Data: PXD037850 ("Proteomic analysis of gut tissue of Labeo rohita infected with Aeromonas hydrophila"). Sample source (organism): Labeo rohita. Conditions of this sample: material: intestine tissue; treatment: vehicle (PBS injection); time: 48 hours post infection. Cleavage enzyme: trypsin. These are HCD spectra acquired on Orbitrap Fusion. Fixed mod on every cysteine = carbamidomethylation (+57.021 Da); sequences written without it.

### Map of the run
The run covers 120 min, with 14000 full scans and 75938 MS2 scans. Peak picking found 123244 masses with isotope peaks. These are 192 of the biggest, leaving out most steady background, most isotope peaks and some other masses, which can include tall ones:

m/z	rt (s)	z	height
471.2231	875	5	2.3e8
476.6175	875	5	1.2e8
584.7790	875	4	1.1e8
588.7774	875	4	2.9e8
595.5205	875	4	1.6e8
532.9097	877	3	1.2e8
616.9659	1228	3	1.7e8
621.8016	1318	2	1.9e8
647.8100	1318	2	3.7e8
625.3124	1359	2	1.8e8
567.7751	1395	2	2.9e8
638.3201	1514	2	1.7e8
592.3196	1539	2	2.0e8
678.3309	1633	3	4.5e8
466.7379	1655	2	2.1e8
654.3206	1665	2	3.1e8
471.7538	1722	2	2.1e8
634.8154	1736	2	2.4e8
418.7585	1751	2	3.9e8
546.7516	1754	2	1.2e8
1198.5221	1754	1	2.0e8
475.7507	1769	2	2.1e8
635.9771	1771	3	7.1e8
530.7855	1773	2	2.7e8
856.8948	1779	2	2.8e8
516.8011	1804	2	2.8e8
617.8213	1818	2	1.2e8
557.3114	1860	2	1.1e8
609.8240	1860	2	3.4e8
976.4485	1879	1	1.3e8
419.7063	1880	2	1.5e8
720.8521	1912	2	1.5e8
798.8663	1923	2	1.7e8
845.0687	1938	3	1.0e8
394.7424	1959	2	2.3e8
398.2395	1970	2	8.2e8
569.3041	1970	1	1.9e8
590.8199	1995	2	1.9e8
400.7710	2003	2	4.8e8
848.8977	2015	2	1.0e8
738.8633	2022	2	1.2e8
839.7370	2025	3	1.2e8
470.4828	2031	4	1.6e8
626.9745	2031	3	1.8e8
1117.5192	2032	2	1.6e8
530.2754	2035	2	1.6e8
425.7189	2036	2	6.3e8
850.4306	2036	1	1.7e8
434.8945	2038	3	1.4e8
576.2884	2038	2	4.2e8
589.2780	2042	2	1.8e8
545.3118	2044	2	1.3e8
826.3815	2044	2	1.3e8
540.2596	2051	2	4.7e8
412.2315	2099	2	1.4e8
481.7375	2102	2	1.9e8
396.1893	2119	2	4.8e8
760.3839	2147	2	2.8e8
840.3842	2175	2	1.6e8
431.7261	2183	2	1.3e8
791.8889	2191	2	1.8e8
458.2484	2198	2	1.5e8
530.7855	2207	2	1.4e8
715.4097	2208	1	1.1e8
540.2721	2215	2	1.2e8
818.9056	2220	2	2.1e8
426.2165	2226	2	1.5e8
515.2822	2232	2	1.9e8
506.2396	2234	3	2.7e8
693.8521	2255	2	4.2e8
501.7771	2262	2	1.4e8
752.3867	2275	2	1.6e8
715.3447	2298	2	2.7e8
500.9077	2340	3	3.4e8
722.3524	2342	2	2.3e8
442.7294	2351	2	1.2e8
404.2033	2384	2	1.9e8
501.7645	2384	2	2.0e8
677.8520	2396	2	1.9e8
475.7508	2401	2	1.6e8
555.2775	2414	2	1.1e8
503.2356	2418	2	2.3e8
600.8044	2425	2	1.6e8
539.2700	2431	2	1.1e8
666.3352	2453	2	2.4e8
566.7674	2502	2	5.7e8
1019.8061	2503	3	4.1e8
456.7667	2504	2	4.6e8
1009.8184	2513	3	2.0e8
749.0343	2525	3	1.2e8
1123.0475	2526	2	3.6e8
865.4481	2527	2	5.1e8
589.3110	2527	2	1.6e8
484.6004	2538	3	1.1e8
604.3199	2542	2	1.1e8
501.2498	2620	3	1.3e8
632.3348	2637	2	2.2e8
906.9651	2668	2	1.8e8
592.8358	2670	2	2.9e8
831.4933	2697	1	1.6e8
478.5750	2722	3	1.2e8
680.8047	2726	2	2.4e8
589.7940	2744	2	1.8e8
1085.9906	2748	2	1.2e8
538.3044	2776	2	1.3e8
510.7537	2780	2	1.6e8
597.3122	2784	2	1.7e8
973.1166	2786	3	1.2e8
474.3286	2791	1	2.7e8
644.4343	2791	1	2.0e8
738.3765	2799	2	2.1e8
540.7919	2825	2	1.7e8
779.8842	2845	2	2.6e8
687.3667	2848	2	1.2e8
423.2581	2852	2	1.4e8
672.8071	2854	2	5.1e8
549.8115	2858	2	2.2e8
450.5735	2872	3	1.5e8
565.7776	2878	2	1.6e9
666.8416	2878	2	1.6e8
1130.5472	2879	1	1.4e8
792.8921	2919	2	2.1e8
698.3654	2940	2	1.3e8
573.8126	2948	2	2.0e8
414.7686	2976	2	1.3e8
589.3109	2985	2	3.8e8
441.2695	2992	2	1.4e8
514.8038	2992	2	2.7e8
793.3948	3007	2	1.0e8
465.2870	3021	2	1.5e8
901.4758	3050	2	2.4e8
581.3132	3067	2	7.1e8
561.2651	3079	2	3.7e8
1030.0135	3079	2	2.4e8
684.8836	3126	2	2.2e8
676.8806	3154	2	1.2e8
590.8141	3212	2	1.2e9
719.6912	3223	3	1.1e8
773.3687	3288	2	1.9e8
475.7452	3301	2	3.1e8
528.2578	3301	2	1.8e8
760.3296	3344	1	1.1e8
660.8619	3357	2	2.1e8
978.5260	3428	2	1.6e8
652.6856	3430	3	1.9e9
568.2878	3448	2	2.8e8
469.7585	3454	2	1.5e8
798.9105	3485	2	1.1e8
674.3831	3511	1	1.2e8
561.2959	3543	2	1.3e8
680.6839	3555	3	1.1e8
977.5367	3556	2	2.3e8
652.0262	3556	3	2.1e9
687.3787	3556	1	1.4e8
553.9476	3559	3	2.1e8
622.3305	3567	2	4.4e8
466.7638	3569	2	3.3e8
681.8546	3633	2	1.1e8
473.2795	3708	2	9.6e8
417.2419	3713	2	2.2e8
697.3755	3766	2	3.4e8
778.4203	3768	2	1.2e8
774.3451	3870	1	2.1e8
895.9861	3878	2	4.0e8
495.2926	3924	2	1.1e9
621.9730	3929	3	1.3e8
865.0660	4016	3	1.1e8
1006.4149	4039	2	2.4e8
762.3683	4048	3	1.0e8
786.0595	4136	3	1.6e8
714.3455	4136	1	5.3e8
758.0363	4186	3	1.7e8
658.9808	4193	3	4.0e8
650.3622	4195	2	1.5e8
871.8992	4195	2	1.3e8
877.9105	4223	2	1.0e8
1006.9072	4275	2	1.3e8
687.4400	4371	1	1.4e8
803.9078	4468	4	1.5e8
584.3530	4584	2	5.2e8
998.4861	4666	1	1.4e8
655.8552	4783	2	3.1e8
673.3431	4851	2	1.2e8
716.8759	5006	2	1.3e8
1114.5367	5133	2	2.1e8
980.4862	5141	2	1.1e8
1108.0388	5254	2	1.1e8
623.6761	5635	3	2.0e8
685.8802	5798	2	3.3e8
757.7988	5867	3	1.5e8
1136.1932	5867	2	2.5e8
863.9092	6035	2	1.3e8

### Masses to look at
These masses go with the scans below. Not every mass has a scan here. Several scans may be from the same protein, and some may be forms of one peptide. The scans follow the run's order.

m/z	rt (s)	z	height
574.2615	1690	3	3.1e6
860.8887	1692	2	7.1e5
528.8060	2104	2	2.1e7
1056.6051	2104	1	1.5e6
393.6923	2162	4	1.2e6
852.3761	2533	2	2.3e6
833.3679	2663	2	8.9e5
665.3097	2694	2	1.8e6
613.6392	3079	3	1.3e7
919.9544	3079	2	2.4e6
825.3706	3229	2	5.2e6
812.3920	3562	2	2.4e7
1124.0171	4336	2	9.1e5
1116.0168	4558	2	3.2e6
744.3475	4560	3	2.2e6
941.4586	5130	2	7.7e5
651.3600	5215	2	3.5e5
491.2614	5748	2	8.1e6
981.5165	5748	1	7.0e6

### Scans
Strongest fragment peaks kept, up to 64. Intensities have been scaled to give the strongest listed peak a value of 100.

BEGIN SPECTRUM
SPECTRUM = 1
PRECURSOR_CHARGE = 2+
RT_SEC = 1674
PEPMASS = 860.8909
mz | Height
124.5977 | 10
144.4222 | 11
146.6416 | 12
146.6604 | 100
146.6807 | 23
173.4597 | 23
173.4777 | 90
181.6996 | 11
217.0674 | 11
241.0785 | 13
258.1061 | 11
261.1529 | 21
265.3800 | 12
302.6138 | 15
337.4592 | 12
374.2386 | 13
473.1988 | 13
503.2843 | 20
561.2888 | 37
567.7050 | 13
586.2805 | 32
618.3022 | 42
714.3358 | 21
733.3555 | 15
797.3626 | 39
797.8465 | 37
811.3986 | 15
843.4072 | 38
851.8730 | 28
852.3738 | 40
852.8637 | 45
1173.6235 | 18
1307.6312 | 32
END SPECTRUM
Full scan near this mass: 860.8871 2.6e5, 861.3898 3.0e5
Leading candidate: QEEEMQAKDEELNK
Est. probability: 0.90
Protein: Myosin-9 (H4Q32_027725, A0ABQ8MVL2)
Matched peaks:
| m/z | ion |
|---|---|
| 241.08 | b2-NH3 |
| 258.11 | b2 |
| 261.15 | y2 |
| 374.24 | y3 |
| 503.28 | y4 |
| 851.87 | precursor-H2O++ |
| 852.37 | precursor-NH3++ |

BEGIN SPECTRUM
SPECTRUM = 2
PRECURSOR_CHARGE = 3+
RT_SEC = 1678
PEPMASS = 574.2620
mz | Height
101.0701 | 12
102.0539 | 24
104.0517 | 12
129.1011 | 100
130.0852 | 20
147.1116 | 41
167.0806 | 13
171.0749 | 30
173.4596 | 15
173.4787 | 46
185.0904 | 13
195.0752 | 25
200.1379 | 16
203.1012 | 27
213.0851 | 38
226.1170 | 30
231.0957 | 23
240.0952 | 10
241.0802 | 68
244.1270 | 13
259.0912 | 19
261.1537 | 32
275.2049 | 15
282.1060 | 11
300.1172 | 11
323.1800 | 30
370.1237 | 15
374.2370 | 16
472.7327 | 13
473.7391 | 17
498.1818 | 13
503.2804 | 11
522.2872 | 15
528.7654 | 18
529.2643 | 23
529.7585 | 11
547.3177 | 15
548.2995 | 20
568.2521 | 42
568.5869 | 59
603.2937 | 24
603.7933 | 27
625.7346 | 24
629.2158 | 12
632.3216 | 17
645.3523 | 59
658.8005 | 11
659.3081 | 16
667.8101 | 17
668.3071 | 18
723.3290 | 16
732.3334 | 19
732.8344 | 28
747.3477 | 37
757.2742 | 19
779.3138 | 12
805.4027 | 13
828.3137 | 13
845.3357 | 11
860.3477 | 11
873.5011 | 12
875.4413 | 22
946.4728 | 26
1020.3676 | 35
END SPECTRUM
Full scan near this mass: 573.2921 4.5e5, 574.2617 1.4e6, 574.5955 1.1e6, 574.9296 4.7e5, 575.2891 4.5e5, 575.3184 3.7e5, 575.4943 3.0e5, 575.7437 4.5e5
Same neutral mass as scan 1, in a different charge state and at about the same time. Shared peaks include that scan's y2, y3 and y4.
Leading candidate: QEEEMQAKDEELNK
Est. probability: 0.99
Protein: Myosin-9 (H4Q32_027725, A0ABQ8MVL2)
Matched peaks:
| m/z | ion |
|---|---|
| 101.07 | a1 |
| 102.05 | E immonium |
| 104.05 | M immonium |
| 129.10 | y1-H2O |
| 130.09 | y1-NH3 |
| 147.11 | y1 |
| 200.14 | internal AK |
| 231.10 | internal EE-CO |
| 240.10 | b2-H2O |
| 241.08 | b2-NH3 |
| 244.13 | y2-NH3 |
| 259.09 | internal EE |
| 261.15 | y2 |
| 370.12 | b3-NH3 |
| 374.24 | y3 |
| 473.74 | y8++ |
| 498.18 | b4-H2O |
| 503.28 | y4 |
| 528.77 | y9-H2O++ |
| 529.26 | y9-H2O++ isotope |
| 568.25 | precursor-H2O+++ |
| 568.59 | precursor-NH3+++ |
| 603.29 | y10++ |
| 603.79 | y10++ isotope |
| 629.22 | b5-H2O |
| 632.32 | y5 |
| 658.80 | y11-H2O++ |
| 659.31 | y11-H2O++ isotope |
| 667.81 | y11++ |
| 668.31 | y11++ isotope |
| 723.33 | y12-H2O++ |
| 732.33 | y12++ |
| 732.83 | y12++ isotope |
| 747.35 | y6 |
| 757.27 | b6-H2O |
| 779.31 | b13-NH3++ |
| 828.31 | b7-H2O |
| 875.44 | y7 |
| 946.47 | y8 |

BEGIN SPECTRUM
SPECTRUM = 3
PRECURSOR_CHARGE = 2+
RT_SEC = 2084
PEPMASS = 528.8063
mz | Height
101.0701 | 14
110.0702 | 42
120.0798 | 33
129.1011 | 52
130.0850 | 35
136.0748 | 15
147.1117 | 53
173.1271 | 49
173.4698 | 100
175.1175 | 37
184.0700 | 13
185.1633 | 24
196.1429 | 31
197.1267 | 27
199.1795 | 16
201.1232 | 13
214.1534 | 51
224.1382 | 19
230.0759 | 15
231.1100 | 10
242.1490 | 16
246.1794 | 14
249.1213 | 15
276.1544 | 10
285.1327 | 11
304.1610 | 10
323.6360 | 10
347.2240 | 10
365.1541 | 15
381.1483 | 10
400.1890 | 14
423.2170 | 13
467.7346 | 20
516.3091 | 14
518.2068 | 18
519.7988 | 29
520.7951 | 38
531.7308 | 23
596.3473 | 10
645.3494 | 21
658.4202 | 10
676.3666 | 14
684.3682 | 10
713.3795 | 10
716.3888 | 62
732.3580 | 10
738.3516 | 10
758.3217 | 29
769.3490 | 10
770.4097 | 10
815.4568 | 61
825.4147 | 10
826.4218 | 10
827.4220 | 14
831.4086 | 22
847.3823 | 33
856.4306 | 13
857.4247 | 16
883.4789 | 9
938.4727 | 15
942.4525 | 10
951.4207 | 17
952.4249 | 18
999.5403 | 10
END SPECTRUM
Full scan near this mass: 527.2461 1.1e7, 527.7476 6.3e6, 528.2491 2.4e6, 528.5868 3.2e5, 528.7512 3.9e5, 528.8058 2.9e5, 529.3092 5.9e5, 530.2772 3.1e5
Leading candidate: QIVAEQQLK
Est. probability: 0.99
Protein: Myosin-9 (H4Q32_027725, A0ABQ8MVL2)
Matched peaks:
| m/z | ion |
|---|---|
| 101.07 | a1 |
| 129.10 | y1-H2O |
| 130.09 | y1-NH3 |
| 147.11 | y1 |
| 214.15 | a2 |
| 224.14 | b2-H2O |
| 242.15 | b2 |
| 516.31 | y4 |
| 519.80 | precursor-H2O++ |
| 645.35 | y5 |
| 716.39 | y6 |
| 815.46 | y7 |

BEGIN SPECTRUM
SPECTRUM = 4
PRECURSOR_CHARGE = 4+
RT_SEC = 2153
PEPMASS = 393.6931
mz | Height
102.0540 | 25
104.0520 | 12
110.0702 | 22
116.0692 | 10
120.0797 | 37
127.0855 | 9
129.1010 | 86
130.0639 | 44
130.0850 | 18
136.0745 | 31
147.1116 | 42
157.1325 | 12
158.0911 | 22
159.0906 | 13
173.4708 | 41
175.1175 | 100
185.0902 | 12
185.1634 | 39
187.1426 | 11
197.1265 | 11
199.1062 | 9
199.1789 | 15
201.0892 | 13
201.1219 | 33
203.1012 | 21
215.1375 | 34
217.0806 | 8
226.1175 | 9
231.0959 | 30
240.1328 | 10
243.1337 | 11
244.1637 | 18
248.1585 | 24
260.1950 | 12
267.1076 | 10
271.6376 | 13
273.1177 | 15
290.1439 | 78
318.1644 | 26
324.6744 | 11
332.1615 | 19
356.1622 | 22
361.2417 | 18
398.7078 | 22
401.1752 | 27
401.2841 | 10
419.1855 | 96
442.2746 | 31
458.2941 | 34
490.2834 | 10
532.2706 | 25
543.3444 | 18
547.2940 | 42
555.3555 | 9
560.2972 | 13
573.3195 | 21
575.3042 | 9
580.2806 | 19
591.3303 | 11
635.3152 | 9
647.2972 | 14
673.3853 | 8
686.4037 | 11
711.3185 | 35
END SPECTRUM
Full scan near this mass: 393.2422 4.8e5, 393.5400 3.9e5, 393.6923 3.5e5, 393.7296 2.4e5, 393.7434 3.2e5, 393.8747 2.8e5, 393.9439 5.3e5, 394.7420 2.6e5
Leading candidate: NKHEAMITDLEDR
Est. probability: 0.98
Protein: Myosin-9 (H4Q32_027725, A0ABQ8MVL2)
Matched peaks:
| m/z | ion |
|---|---|
| 102.05 | E immonium |
| 104.05 | M immonium |
| 110.07 | H immonium |
| 158.09 | y1-NH3 |
| 175.12 | y1 |
| 201.09 | y3-H2O++ |
| 226.12 | b2-NH3 |
| 273.12 | y2-NH3 |
| 290.14 | y2 |
| 356.16 | b6++ |
| 401.18 | y3-H2O |
| 419.19 | y3 |
| 532.27 | y4 |
| 580.28 | b5 |
| 647.30 | y5 |
| 711.32 | b6 |

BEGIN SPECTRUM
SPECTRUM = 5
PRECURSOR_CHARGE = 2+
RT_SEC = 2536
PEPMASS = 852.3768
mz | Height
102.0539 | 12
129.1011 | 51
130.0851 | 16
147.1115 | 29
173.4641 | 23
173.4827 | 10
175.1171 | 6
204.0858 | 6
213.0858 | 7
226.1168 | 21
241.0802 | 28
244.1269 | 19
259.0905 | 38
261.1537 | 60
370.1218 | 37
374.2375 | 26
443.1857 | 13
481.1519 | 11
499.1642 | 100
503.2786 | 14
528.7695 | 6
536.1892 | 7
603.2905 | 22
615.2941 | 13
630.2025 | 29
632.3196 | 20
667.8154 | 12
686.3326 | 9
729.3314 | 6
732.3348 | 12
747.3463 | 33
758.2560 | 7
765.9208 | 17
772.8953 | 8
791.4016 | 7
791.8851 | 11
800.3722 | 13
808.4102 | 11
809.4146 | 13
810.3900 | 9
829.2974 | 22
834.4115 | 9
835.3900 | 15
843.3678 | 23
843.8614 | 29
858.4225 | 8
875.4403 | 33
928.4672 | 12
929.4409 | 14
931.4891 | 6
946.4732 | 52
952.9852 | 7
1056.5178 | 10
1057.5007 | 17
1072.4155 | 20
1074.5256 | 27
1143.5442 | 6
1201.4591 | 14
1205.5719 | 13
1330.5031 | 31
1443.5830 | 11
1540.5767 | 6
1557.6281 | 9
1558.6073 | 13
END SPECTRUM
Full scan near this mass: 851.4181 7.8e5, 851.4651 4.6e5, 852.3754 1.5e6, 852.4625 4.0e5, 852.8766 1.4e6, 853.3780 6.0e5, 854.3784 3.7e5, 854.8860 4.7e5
Against scan 2, this peptide measures about 17.03 Da lighter. The peaks in common include that scan's y4, y5, y6, y7, y8, y10++, y11++ and y12++.
Leading candidate: (pyro)-QEEEMQAKDEELNK
Est. probability: 0.99
Protein: Myosin-9 (H4Q32_027725, A0ABQ8MVL2)
Matched peaks:
| m/z | ion |
|---|---|
| 102.05 | E immonium |
| 129.10 | y1-H2O |
| 130.09 | y1-NH3 |
| 147.11 | y1 |
| 213.09 | a2 |
| 241.08 | b2 |
| 244.13 | y2-NH3 |
| 259.09 | internal EE |
| 261.15 | y2 |
| 370.12 | b3 |
| 374.24 | y3 |
| 481.15 | b4-H2O |
| 499.16 | b4 |
| 503.28 | y4 |
| 528.77 | y9-H2O++ |
| 603.29 | y10++ |
| 615.29 | y5-NH3 |
| 630.20 | b5 |
| 632.32 | y5 |
| 667.82 | y11++ |
| 729.33 | y6-H2O |
| 732.33 | y12++ |
| 747.35 | y6 |
| 758.26 | b6 |
| 829.30 | b7 |
| 843.37 | precursor-H2O++ |
| 843.86 | precursor-NH3++ |
| 875.44 | y7 |
| 928.47 | y8-H2O |
| 946.47 | y8 |
| 1056.52 | y9-H2O |
| 1057.50 | y9-NH3 |
| 1072.42 | b9 |
| 1074.53 | y9 |
| 1201.46 | b10 |
| 1205.57 | y10 |
| 1330.50 | b11 |
| 1443.58 | b12 |
| 1557.63 | b13 |

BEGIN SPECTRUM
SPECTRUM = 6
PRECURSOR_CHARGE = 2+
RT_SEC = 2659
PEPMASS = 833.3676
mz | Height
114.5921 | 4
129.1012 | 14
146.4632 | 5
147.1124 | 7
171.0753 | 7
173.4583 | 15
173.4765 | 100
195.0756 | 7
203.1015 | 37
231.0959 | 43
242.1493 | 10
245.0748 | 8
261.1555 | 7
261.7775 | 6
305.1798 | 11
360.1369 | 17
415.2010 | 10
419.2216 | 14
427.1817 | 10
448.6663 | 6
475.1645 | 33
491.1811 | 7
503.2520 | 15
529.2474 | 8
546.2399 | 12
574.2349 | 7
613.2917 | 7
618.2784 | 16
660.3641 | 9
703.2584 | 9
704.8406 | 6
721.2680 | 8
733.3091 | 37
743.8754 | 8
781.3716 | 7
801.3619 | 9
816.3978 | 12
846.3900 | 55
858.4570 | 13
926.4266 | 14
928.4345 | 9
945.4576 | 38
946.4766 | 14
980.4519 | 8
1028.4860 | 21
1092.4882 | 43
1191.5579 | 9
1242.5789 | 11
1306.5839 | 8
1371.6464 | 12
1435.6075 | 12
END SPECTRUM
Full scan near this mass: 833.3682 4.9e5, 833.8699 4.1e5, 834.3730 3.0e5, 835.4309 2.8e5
Leading candidate: TEEDVM(ox)VLDDQNNK
Est. probability: 0.99
Protein: Myosin-9 (H4Q32_027725, A0ABQ8MVL2)
Matched peaks:
| m/z | ion |
|---|---|
| 129.10 | y1-H2O |
| 147.11 | y1 |
| 203.10 | a2 |
| 231.10 | b2 |
| 245.07 | internal ED |
| 261.16 | y2 |
| 360.14 | b3 |
| 475.16 | b4 |
| 491.18 | internal EDVM(ox) |
| 503.25 | y4 |
| 546.24 | a5 |
| 574.23 | b5 |
| 618.28 | y5 |
| 703.26 | b6-H2O |
| 721.27 | b6 |
| 733.31 | y6 |
| 801.36 | precursor-CH4SO++ |
| 846.39 | y7 |
| 928.43 | y8-NH3 |
| 945.46 | y8 |
| 1092.49 | y9 |
| 1191.56 | y10 |
| 1306.58 | y11 |
| 1435.61 | y12 |

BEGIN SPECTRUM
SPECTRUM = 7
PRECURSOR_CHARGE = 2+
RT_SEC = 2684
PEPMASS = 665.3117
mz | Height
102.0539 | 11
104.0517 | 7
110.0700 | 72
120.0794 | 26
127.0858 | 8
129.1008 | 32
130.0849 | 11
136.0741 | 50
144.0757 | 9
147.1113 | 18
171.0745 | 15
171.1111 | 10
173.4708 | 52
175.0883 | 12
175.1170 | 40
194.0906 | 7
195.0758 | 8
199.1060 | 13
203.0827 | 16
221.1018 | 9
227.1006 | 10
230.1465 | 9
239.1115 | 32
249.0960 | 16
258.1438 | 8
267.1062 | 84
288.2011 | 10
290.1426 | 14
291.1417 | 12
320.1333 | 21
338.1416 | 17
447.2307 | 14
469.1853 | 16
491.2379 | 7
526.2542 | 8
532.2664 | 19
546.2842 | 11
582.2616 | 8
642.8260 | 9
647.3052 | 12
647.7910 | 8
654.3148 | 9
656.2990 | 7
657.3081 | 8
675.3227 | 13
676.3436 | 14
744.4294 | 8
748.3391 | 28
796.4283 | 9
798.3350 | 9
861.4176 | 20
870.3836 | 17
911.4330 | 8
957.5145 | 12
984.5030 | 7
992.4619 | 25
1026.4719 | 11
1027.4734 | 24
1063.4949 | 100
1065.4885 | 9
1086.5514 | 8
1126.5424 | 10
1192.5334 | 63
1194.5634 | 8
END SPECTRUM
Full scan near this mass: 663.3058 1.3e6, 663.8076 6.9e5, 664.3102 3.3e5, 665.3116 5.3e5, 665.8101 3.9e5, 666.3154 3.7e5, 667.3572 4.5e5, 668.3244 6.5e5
Against scan 4, the neutral mass is about 242.13 Da lighter. Recurring here: that scan's y1, y2 and y4. Moved by the same mass: scan 4's b5 to 338.14 (b3 here), b6 to 469.19 (b4 here).
Leading candidate: HEAMITDLEDR
Est. probability: 0.99
Protein: Myosin-9 (H4Q32_027725, A0ABQ8MVL2)
Matched peaks:
| m/z | ion |
|---|---|
| 102.05 | E immonium |
| 104.05 | M immonium |
| 110.07 | H immonium |
| 175.09 | internal AM-CO |
| 175.12 | y1 |
| 203.08 | internal AM |
| 239.11 | a2 |
| 249.10 | b2-H2O |
| 267.11 | b2 |
| 290.14 | y2 |
| 320.13 | b3-H2O |
| 338.14 | b3 |
| 469.19 | b4 |
| 532.27 | y4 |
| 582.26 | b5 |
| 656.30 | precursor-H2O++ |
| 748.34 | y6 |
| 798.34 | b7 |
| 861.42 | y7 |
| 992.46 | y8 |
| 1063.49 | y9 |
| 1192.53 | y10 |

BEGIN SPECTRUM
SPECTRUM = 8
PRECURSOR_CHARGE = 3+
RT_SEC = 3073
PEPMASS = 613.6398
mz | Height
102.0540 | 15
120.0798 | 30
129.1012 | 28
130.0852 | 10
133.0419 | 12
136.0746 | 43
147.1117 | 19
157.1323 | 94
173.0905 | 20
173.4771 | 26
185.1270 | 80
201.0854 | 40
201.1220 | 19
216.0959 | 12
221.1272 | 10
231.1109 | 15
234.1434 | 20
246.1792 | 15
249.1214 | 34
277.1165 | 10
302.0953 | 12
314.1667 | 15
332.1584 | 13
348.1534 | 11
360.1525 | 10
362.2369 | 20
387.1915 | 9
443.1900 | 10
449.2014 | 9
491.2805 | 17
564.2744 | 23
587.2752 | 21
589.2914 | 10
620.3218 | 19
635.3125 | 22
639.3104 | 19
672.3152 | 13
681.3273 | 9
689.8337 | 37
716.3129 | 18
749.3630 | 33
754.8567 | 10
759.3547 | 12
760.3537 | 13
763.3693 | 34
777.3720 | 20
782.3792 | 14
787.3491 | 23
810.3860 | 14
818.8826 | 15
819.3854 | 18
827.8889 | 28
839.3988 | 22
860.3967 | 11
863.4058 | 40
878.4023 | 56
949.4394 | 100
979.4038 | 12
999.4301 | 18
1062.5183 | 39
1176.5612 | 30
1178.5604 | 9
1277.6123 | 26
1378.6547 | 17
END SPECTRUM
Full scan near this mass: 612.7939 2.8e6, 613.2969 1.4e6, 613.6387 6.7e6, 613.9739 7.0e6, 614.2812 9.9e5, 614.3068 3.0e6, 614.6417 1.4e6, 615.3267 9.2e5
Leading candidate: IAEFTTNLAEEEEKSK
Est. probability: 0.99
Protein: Myosin-9 (H4Q32_027725, A0ABQ8MVL2)
Matched peaks:
| m/z | ion |
|---|---|
| 102.05 | E immonium |
| 120.08 | F immonium |
| 129.10 | y1-H2O |
| 130.09 | y1-NH3 |
| 147.11 | y1 |
| 157.13 | a2 |
| 173.09 | internal AE-CO |
| 185.13 | b2 |
| 201.09 | internal AE |
| 216.10 | internal TN |
| 221.13 | internal FT-CO |
| 231.11 | internal FT-H2O |
| 234.14 | y2 |
| 249.12 | internal FT |
| 277.12 | internal EF |
| 314.17 | b3 |
| 348.15 | internal AEF |
| 362.24 | y3 |
| 449.20 | internal AEFT |
| 491.28 | y4 |
| 620.32 | y5 |
| 639.31 | y11++ |
| 689.83 | y12++ |
| 749.36 | y6 |
| 754.86 | y13-NH3++ |
| 759.35 | b7-H2O |
| 763.37 | y13++ |
| 777.37 | b7 |
| 818.88 | y14-H2O++ |
| 819.39 | y14-H2O++ isotope |
| 827.89 | y14++ |
| 860.40 | y7-H2O |
| 863.41 | y15++ |
| 878.40 | y7 |
| 949.44 | y8 |
| 1062.52 | y9 |
| 1176.56 | y10 |
| 1277.61 | y11 |
| 1378.65 | y12 |
Another precursor seems to contribute: EVCGFAPYER/2 at m/z 614.28, with y4 564.27, y5 635.31, y6 782.38, y7 839.40, y8 999.43

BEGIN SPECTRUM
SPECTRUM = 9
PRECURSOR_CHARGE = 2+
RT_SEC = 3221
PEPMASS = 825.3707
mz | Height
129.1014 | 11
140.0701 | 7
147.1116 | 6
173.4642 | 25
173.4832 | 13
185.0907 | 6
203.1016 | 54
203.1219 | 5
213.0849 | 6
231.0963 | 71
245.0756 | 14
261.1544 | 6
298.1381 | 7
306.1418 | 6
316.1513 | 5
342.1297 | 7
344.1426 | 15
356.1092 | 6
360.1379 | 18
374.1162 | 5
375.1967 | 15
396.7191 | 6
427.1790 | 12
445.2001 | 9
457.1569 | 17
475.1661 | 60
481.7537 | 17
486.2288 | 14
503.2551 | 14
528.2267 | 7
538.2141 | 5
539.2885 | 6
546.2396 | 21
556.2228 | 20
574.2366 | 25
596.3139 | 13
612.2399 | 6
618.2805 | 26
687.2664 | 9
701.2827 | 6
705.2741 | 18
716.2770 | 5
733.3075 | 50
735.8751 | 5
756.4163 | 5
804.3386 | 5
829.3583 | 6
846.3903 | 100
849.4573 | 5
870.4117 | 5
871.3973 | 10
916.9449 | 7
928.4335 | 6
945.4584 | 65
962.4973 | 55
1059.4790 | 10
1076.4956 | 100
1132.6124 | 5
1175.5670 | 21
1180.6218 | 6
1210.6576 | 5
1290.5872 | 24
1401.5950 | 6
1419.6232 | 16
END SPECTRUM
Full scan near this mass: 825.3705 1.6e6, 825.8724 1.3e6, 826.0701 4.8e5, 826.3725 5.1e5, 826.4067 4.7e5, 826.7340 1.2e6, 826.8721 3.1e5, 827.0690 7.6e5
Relative to scan 6, the neutral mass is about 15.99 Da lighter. The peaks in common include that scan's b5, y1, y2, y4, y5, y6, y7 and y8. Shifted by that mass: that scan's b6 to 705.27, y9 to 1076.50, y10 to 1175.57, y11 to 1290.59, y12 to 1419.62.
Leading candidate: TEEDVMVLDDQNNK
Est. probability: 0.99
Protein: Myosin-9 (H4Q32_027725, A0ABQ8MVL2)
Matched peaks:
| m/z | ion |
|---|---|
| 129.10 | y1-H2O |
| 147.11 | y1 |
| 203.10 | a2 |
| 213.08 | b2-H2O |
| 231.10 | b2 |
| 245.08 | internal ED |
| 261.15 | y2 |
| 342.13 | b3-H2O |
| 344.14 | internal EDV |
| 356.11 | internal EED-H2O |
| 360.14 | b3 |
| 374.12 | internal EED |
| 375.20 | y3 |
| 457.16 | b4-H2O |
| 475.17 | b4 |
| 486.23 | y4-NH3 |
| 503.26 | y4 |
| 546.24 | a5 |
| 556.22 | b5-H2O |
| 574.24 | b5 |
| 618.28 | y5 |
| 687.27 | b6-H2O |
| 705.27 | b6 |
| 716.28 | y6-NH3 |
| 733.31 | y6 |
| 804.34 | b7 |
| 829.36 | y7-NH3 |
| 846.39 | y7 |
| 928.43 | y8-NH3 |
| 945.46 | y8 |
| 1059.48 | y9-NH3 |
| 1076.50 | y9 |
| 1175.57 | y10 |
| 1290.59 | y11 |
| 1419.62 | y12 |

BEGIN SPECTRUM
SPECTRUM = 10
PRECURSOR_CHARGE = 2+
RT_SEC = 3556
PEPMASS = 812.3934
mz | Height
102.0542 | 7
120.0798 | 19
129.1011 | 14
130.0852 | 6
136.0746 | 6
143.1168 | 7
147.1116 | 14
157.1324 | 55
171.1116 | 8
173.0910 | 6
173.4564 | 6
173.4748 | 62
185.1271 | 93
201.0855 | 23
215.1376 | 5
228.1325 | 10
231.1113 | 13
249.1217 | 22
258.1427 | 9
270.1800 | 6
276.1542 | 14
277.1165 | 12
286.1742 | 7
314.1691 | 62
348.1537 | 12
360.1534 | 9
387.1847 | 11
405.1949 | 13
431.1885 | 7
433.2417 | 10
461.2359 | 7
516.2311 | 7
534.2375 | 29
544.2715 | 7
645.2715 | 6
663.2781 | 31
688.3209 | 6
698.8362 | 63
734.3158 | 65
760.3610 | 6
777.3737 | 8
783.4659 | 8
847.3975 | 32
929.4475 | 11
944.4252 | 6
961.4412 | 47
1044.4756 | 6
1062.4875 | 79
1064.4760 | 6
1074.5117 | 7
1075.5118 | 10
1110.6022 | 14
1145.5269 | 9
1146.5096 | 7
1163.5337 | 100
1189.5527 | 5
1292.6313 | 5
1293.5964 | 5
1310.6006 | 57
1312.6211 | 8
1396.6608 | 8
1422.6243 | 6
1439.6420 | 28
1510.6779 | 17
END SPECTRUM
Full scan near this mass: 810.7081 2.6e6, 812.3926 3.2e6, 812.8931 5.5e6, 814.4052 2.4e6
Relative to scan 8, this peptide measures about 215.13 Da lighter. Recurring here: that scan's b2, b3, b7 and y1. Shifted by that mass: that scan's y4 to 276.15 (y2 here), y5 to 405.19 (y3 here), y6 to 534.24 (y4 here), y7 to 663.28 (y5 here), y8 to 734.32 (y6 here).
Leading candidate: IAEFTTNLAEEEEK
Est. probability: 0.99
Protein: Myosin-9 (H4Q32_027725, A0ABQ8MVL2)
Matched peaks:
| m/z | ion |
|---|---|
| 102.05 | E immonium |
| 120.08 | F immonium |
| 129.10 | y1-H2O |
| 130.09 | y1-NH3 |
| 147.11 | y1 |
| 157.13 | a2 |
| 173.09 | internal AE-CO |
| 185.13 | b2 |
| 201.09 | internal AE |
| 228.13 | internal NL |
| 231.11 | internal FT-H2O |
| 249.12 | internal FT |
| 258.14 | y2-H2O |
| 276.15 | y2 |
| 277.12 | internal EF |
| 286.17 | a3 |
| 314.17 | b3 |
| 348.15 | internal AEF |
| 387.18 | y3-H2O |
| 405.19 | y3 |
| 433.24 | a4 |
| 461.24 | b4 |
| 516.23 | y4-H2O |
| 534.24 | y4 |
| 544.27 | b5-H2O |
| 645.27 | y5-H2O |
| 663.28 | y5 |
| 734.32 | y6 |
| 777.37 | b7 |
| 847.40 | y7 |
| 961.44 | y8 |
| 1044.48 | y9-H2O |
| 1062.49 | y9 |
| 1145.53 | y10-H2O |
| 1146.51 | y10-NH3 |
| 1163.53 | y10 |
| 1310.60 | y11 |
| 1422.62 | y12-NH3 |
| 1439.64 | y12 |
| 1510.68 | y13 |

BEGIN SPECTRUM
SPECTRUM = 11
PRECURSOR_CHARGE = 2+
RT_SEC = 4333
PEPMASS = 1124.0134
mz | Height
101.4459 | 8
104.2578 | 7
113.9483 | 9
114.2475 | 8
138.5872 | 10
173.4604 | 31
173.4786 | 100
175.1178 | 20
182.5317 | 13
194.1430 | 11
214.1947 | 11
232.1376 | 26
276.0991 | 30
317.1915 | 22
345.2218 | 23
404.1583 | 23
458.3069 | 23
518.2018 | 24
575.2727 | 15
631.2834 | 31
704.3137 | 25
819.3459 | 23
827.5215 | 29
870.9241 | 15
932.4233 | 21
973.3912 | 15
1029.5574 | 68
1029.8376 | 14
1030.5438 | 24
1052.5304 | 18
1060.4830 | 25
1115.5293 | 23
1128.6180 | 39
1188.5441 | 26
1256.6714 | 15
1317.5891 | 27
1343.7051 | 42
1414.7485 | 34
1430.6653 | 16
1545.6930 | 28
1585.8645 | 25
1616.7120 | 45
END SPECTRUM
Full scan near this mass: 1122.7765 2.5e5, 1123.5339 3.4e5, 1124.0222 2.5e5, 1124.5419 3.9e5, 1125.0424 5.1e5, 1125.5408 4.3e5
Leading candidate: M(ox)QQNIADLEQQLDEEEAAR
Est. probability: 0.99
Protein: Myosin-9 (H4Q32_027725, A0ABQ8MVL2)
Matched peaks:
| m/z | ion |
|---|---|
| 175.12 | y1 |
| 276.10 | b2 |
| 317.19 | y3 |
| 404.16 | b3 |
| 518.20 | b4 |
| 575.27 | y5 |
| 631.28 | b5 |
| 704.31 | y6 |
| 819.35 | y7 |
| 932.42 | y8 |
| 1060.48 | y9 |
| 1188.54 | y10 |
| 1317.59 | y11 |
| 1430.67 | y12 |
| 1545.69 | y13 |
| 1616.71 | y14 |

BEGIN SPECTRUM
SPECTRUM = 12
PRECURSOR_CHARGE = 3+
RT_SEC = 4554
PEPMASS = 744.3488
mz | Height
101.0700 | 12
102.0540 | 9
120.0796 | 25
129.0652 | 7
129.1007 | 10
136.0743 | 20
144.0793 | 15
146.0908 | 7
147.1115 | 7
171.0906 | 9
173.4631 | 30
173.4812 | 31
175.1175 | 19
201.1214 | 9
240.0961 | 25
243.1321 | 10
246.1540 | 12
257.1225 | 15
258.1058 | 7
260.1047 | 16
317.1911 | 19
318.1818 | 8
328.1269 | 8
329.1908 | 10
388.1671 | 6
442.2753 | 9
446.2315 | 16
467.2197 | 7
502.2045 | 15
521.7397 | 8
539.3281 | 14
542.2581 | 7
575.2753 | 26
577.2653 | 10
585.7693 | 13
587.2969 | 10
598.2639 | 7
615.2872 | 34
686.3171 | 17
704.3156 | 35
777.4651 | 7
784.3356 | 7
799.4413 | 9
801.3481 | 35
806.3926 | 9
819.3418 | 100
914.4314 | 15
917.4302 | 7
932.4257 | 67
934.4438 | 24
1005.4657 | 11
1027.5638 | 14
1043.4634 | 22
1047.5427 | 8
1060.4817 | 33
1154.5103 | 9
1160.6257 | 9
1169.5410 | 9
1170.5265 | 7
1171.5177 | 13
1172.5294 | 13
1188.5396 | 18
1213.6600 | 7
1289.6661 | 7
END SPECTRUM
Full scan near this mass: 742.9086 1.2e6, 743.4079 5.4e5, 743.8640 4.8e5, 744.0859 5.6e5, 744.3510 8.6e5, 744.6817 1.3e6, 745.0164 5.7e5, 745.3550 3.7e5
Compared with scan 11, the neutral mass is about 15.99 Da lighter. The peaks in common include that scan's y1, y3, y5, y6, y7, y8, y9 and y10. Moved by the same mass: scan 11's b2 to 260.10, b4 to 502.20, b5 to 615.29.
Leading candidate: MQQNIADLEQQLDEEEAAR
Est. probability: 0.99
Protein: Myosin-9 (H4Q32_027725, A0ABQ8MVL2)
Matched peaks:
| m/z | ion |
|---|---|
| 101.07 | Q immonium |
| 102.05 | E immonium |
| 175.12 | y1 |
| 240.10 | internal EQ-H2O |
| 243.13 | internal LE |
| 246.15 | y2 |
| 257.12 | internal QQ |
| 258.11 | internal EQ |
| 260.10 | b2 |
| 317.19 | y3 |
| 446.23 | y4 |
| 502.20 | b4 |
| 521.74 | y9-H2O++ |
| 575.28 | y5 |
| 585.77 | y10-H2O++ |
| 587.30 | a5 |
| 598.26 | b5-NH3 |
| 615.29 | b5 |
| 686.32 | b6 |
| 704.32 | y6 |
| 801.35 | b7 |
| 819.34 | y7 |
| 914.43 | b8 |
| 932.43 | y8 |
| 1060.48 | y9 |
| 1154.51 | b10-NH3 |
| 1170.53 | y10-H2O |
| 1171.52 | y10-NH3 |
| 1172.53 | y10-NH3 isotope |
| 1188.54 | y10 |

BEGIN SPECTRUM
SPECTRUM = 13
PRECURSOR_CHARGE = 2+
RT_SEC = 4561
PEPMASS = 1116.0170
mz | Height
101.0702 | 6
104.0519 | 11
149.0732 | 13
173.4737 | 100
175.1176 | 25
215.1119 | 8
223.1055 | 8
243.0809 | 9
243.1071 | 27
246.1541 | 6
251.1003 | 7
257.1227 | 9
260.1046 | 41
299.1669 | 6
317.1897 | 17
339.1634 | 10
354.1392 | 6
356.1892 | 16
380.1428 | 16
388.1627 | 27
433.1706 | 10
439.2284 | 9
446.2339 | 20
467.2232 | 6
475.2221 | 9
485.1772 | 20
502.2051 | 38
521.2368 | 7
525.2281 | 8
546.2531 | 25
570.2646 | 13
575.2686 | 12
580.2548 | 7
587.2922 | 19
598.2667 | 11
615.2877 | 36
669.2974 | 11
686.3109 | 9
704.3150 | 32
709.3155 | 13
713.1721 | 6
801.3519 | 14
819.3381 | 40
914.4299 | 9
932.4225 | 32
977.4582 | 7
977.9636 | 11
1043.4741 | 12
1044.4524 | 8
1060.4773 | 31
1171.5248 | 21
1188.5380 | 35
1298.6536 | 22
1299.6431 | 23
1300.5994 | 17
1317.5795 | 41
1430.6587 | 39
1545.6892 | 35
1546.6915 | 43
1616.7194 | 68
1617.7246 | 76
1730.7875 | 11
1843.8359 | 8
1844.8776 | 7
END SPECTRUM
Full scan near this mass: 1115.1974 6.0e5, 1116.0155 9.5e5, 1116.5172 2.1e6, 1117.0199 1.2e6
Same neutral mass as scan 12, in a different charge state and at about the same time. The peaks in common include scan 12's y3, y4, y5, y6, y7, y8, y9 and y10.
Leading candidate: MQQNIADLEQQLDEEEAAR
Est. probability: 0.99
Protein: Myosin-9 (H4Q32_027725, A0ABQ8MVL2)
Matched peaks:
| m/z | ion |
|---|---|
| 101.07 | Q immonium |
| 104.05 | M immonium |
| 175.12 | y1 |
| 215.11 | internal QN-CO |
| 243.08 | b2-NH3 |
| 243.11 | internal QN |
| 246.15 | y2 |
| 257.12 | internal QQ |
| 260.10 | b2 |
| 299.17 | internal NIA |
| 317.19 | y3 |
| 356.19 | internal QNI |
| 388.16 | b3 |
| 446.23 | y4 |
| 485.18 | b4-NH3 |
| 502.21 | b4 |
| 575.27 | y5 |
| 587.29 | a5 |
| 598.27 | b5-NH3 |
| 615.29 | b5 |
| 669.30 | b6-NH3 |
| 686.31 | y6-H2O |
| 704.32 | y6 |
| 801.35 | b7 |
| 819.34 | y7 |
| 914.43 | b8 |
| 932.42 | y8 |
| 977.46 | y17-H2O++ |
| 977.96 | y17-H2O++ isotope |
| 1043.47 | b9 |
| 1060.48 | y9 |
| 1171.52 | b10 |
| 1188.54 | y10 |
| 1317.58 | y11 |
| 1430.66 | y12 |
| 1545.69 | y13 |
| 1546.69 | y13 isotope |
| 1616.72 | y14 |
| 1617.72 | y14 isotope |
| 1843.84 | y16 |

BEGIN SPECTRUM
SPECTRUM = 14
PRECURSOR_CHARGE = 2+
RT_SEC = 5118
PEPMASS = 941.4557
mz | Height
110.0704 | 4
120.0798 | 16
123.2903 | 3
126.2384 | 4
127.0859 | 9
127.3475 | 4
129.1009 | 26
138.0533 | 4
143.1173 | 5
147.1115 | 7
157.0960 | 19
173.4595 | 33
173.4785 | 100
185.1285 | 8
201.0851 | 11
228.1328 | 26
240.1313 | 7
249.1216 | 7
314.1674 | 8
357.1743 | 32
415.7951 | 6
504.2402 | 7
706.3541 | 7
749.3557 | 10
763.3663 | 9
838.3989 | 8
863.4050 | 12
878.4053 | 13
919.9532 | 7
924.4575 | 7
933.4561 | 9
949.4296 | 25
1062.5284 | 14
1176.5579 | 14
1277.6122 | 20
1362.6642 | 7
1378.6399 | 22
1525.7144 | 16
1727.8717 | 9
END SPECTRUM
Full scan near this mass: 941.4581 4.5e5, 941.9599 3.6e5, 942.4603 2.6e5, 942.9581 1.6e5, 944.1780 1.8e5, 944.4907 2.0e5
Compared with scan 8, the neutral mass is about 43.00 Da heavier. Shared peaks include scan 8's y7, y8, y9, y10, y11, y12, y13++ and y15++. Moved by the same mass: scan 8's b2 to 228.13, b3 to 357.17.
Leading candidate: (carb)-IAEFTTNLAEEEEKSK
Est. probability: 0.85
Not ruled out: something unlisted [0.15]
Protein: Myosin-9 (H4Q32_027725, A0ABQ8MVL2)
Matched peaks:
| m/z | ion |
|---|---|
| 120.08 | F immonium |
| 129.10 | a1 |
| 147.11 | y1 |
| 157.10 | b1 |
| 185.13 | internal LA |
| 201.09 | internal AE |
| 228.13 | b2 |
| 249.12 | internal FT |
| 314.17 | internal LAE |
| 357.17 | b3 |
| 504.24 | b4 |
| 749.36 | y6 |
| 763.37 | y13++ |
| 863.41 | y15++ |
| 878.41 | y7 |
| 933.46 | b8 |
| 949.43 | y8 |
| 1062.53 | y9 |
| 1176.56 | y10 |
| 1277.61 | y11 |
| 1378.64 | y12 |
| 1525.71 | y13 |

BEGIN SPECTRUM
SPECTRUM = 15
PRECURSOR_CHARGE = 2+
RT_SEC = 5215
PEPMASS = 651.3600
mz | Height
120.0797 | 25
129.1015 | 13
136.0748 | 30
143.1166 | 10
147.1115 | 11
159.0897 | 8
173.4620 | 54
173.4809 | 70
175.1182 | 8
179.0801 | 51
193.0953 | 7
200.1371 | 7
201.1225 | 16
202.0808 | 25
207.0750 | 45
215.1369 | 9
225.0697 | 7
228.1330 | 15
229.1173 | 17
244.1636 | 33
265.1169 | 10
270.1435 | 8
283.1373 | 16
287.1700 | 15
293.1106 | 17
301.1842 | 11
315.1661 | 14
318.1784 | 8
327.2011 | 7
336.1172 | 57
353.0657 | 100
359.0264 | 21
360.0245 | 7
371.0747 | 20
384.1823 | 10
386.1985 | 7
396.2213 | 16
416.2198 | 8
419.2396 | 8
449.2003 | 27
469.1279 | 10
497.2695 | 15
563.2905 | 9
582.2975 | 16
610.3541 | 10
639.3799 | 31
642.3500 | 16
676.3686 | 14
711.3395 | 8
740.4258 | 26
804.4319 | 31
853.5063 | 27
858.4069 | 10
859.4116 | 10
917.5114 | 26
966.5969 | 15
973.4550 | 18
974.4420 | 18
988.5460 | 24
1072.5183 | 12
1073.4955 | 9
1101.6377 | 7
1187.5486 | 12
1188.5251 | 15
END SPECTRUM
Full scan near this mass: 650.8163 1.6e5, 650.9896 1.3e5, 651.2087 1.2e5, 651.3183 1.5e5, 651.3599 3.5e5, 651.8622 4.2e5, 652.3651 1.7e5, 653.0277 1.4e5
Leading candidate: (carb)-YEILTPNAIPK
Est. probability: 0.85
Not ruled out: something unlisted [0.15]
Protein: Myosin-9 (H4Q32_027725, A0ABQ8MVL2)
Matched peaks:
| m/z | ion |
|---|---|
| 129.10 | y1-H2O |
| 136.07 | Y immonium |
| 147.11 | y1 |
| 179.08 | a1 |
| 207.08 | b1 |
| 244.16 | y2 |
| 283.14 | internal PNA |
| 336.12 | b2 |
| 384.18 | internal TPNA |
| 396.22 | internal PNAI |
| 449.20 | b3 |
| 639.38 | y6 |
| 642.35 | precursor-H2O++ |
| 740.43 | y7 |
| 853.51 | y8 |
| 966.60 | y9 |

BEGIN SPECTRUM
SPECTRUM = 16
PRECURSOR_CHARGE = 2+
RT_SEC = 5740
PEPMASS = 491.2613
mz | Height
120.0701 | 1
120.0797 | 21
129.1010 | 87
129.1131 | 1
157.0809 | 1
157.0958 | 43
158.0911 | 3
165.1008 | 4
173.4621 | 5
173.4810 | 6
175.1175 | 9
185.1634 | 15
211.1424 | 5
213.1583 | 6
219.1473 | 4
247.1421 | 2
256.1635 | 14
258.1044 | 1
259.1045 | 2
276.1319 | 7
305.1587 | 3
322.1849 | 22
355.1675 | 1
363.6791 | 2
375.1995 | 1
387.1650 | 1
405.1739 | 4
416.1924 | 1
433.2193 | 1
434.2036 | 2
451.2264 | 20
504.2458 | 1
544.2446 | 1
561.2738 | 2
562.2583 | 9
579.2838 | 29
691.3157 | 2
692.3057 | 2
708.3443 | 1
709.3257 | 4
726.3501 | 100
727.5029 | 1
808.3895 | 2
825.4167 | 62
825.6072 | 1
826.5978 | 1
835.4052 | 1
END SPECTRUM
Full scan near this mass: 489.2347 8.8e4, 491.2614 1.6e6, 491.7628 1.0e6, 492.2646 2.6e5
Leading candidate: (carb)-IVFQEFR
Est. probability: 0.90
Protein: Myosin-9 (H4Q32_027725, A0ABQ8MVL2)
Matched peaks:
| m/z | ion |
|---|---|
| 120.08 | F immonium |
| 129.10 | a1 |
| 129.11 | R immonium |
| 157.10 | b1 |
| 158.09 | y1-NH3 |
| 175.12 | y1 |
| 219.15 | internal VF-CO |
| 247.14 | internal VF |
| 256.16 | b2 |
| 258.10 | internal QE |
| 276.13 | internal FQ |
| 305.16 | y2-NH3 |
| 322.18 | y2 |
| 355.17 | y5-NH3++ |
| 363.68 | y5++ |
| 375.20 | internal VFQ |
| 387.17 | internal FQE-H2O |
| 405.17 | internal FQE |
| 433.22 | y3-H2O |
| 434.20 | y3-NH3 |
| 451.23 | y3 |
| 561.27 | y4-H2O |
| 562.26 | y4-NH3 |
| 579.28 | y4 |
| 708.34 | y5-H2O |
| 709.33 | y5-NH3 |
| 726.35 | y5 |
| 808.39 | y6-NH3 |
| 825.42 | y6 |

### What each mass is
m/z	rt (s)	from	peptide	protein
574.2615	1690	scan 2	QEEEMQAKDEELNK	Myosin-9 (A0ABQ8MVL2)
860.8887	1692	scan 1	QEEEMQAKDEELNK	Myosin-9 (A0ABQ8MVL2)
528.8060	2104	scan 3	QIVAEQQLK	Myosin-9 (A0ABQ8MVL2)
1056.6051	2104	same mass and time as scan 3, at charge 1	QIVAEQQLK	Myosin-9 (A0ABQ8MVL2)
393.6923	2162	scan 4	NKHEAMITDLEDR	Myosin-9 (A0ABQ8MVL2)
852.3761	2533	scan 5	(pyro)-QEEEMQAKDEELNK	Myosin-9 (A0ABQ8MVL2)
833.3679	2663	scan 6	TEEDVM(ox)VLDDQNNK	Myosin-9 (A0ABQ8MVL2)
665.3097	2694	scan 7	HEAMITDLEDR	Myosin-9 (A0ABQ8MVL2)
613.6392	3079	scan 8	IAEFTTNLAEEEEKSK	Myosin-9 (A0ABQ8MVL2)
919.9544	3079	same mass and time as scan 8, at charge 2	IAEFTTNLAEEEEKSK	Myosin-9 (A0ABQ8MVL2)
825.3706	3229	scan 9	TEEDVMVLDDQNNK	Myosin-9 (A0ABQ8MVL2)
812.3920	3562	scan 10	IAEFTTNLAEEEEK	Myosin-9 (A0ABQ8MVL2)
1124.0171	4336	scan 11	M(ox)QQNIADLEQQLDEEEAAR	Myosin-9 (A0ABQ8MVL2)
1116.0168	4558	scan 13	MQQNIADLEQQLDEEEAAR	Myosin-9 (A0ABQ8MVL2)
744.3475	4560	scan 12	MQQNIADLEQQLDEEEAAR	Myosin-9 (A0ABQ8MVL2)
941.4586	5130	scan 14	(carb)-IAEFTTNLAEEEEKSK	Myosin-9 (A0ABQ8MVL2)
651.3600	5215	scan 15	(carb)-YEILTPNAIPK	Myosin-9 (A0ABQ8MVL2)
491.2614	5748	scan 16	(carb)-IVFQEFR	Myosin-9 (A0ABQ8MVL2)
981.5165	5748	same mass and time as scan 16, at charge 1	(carb)-IVFQEFR	Myosin-9 (A0ABQ8MVL2)

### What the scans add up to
- Scans 1, 2, 3, 4, 5, 6, 7, 8, 9, 10, 11, 12, 13, 14, 15 and 16: 10 peptides of Myosin-9 (H4Q32_027725, A0ABQ8MVL2). These scans cover residues 657-663, 666-676, 788-801, 806-814, 886-904, 921-934, 946-961 and 968-980 of its 1880 residues.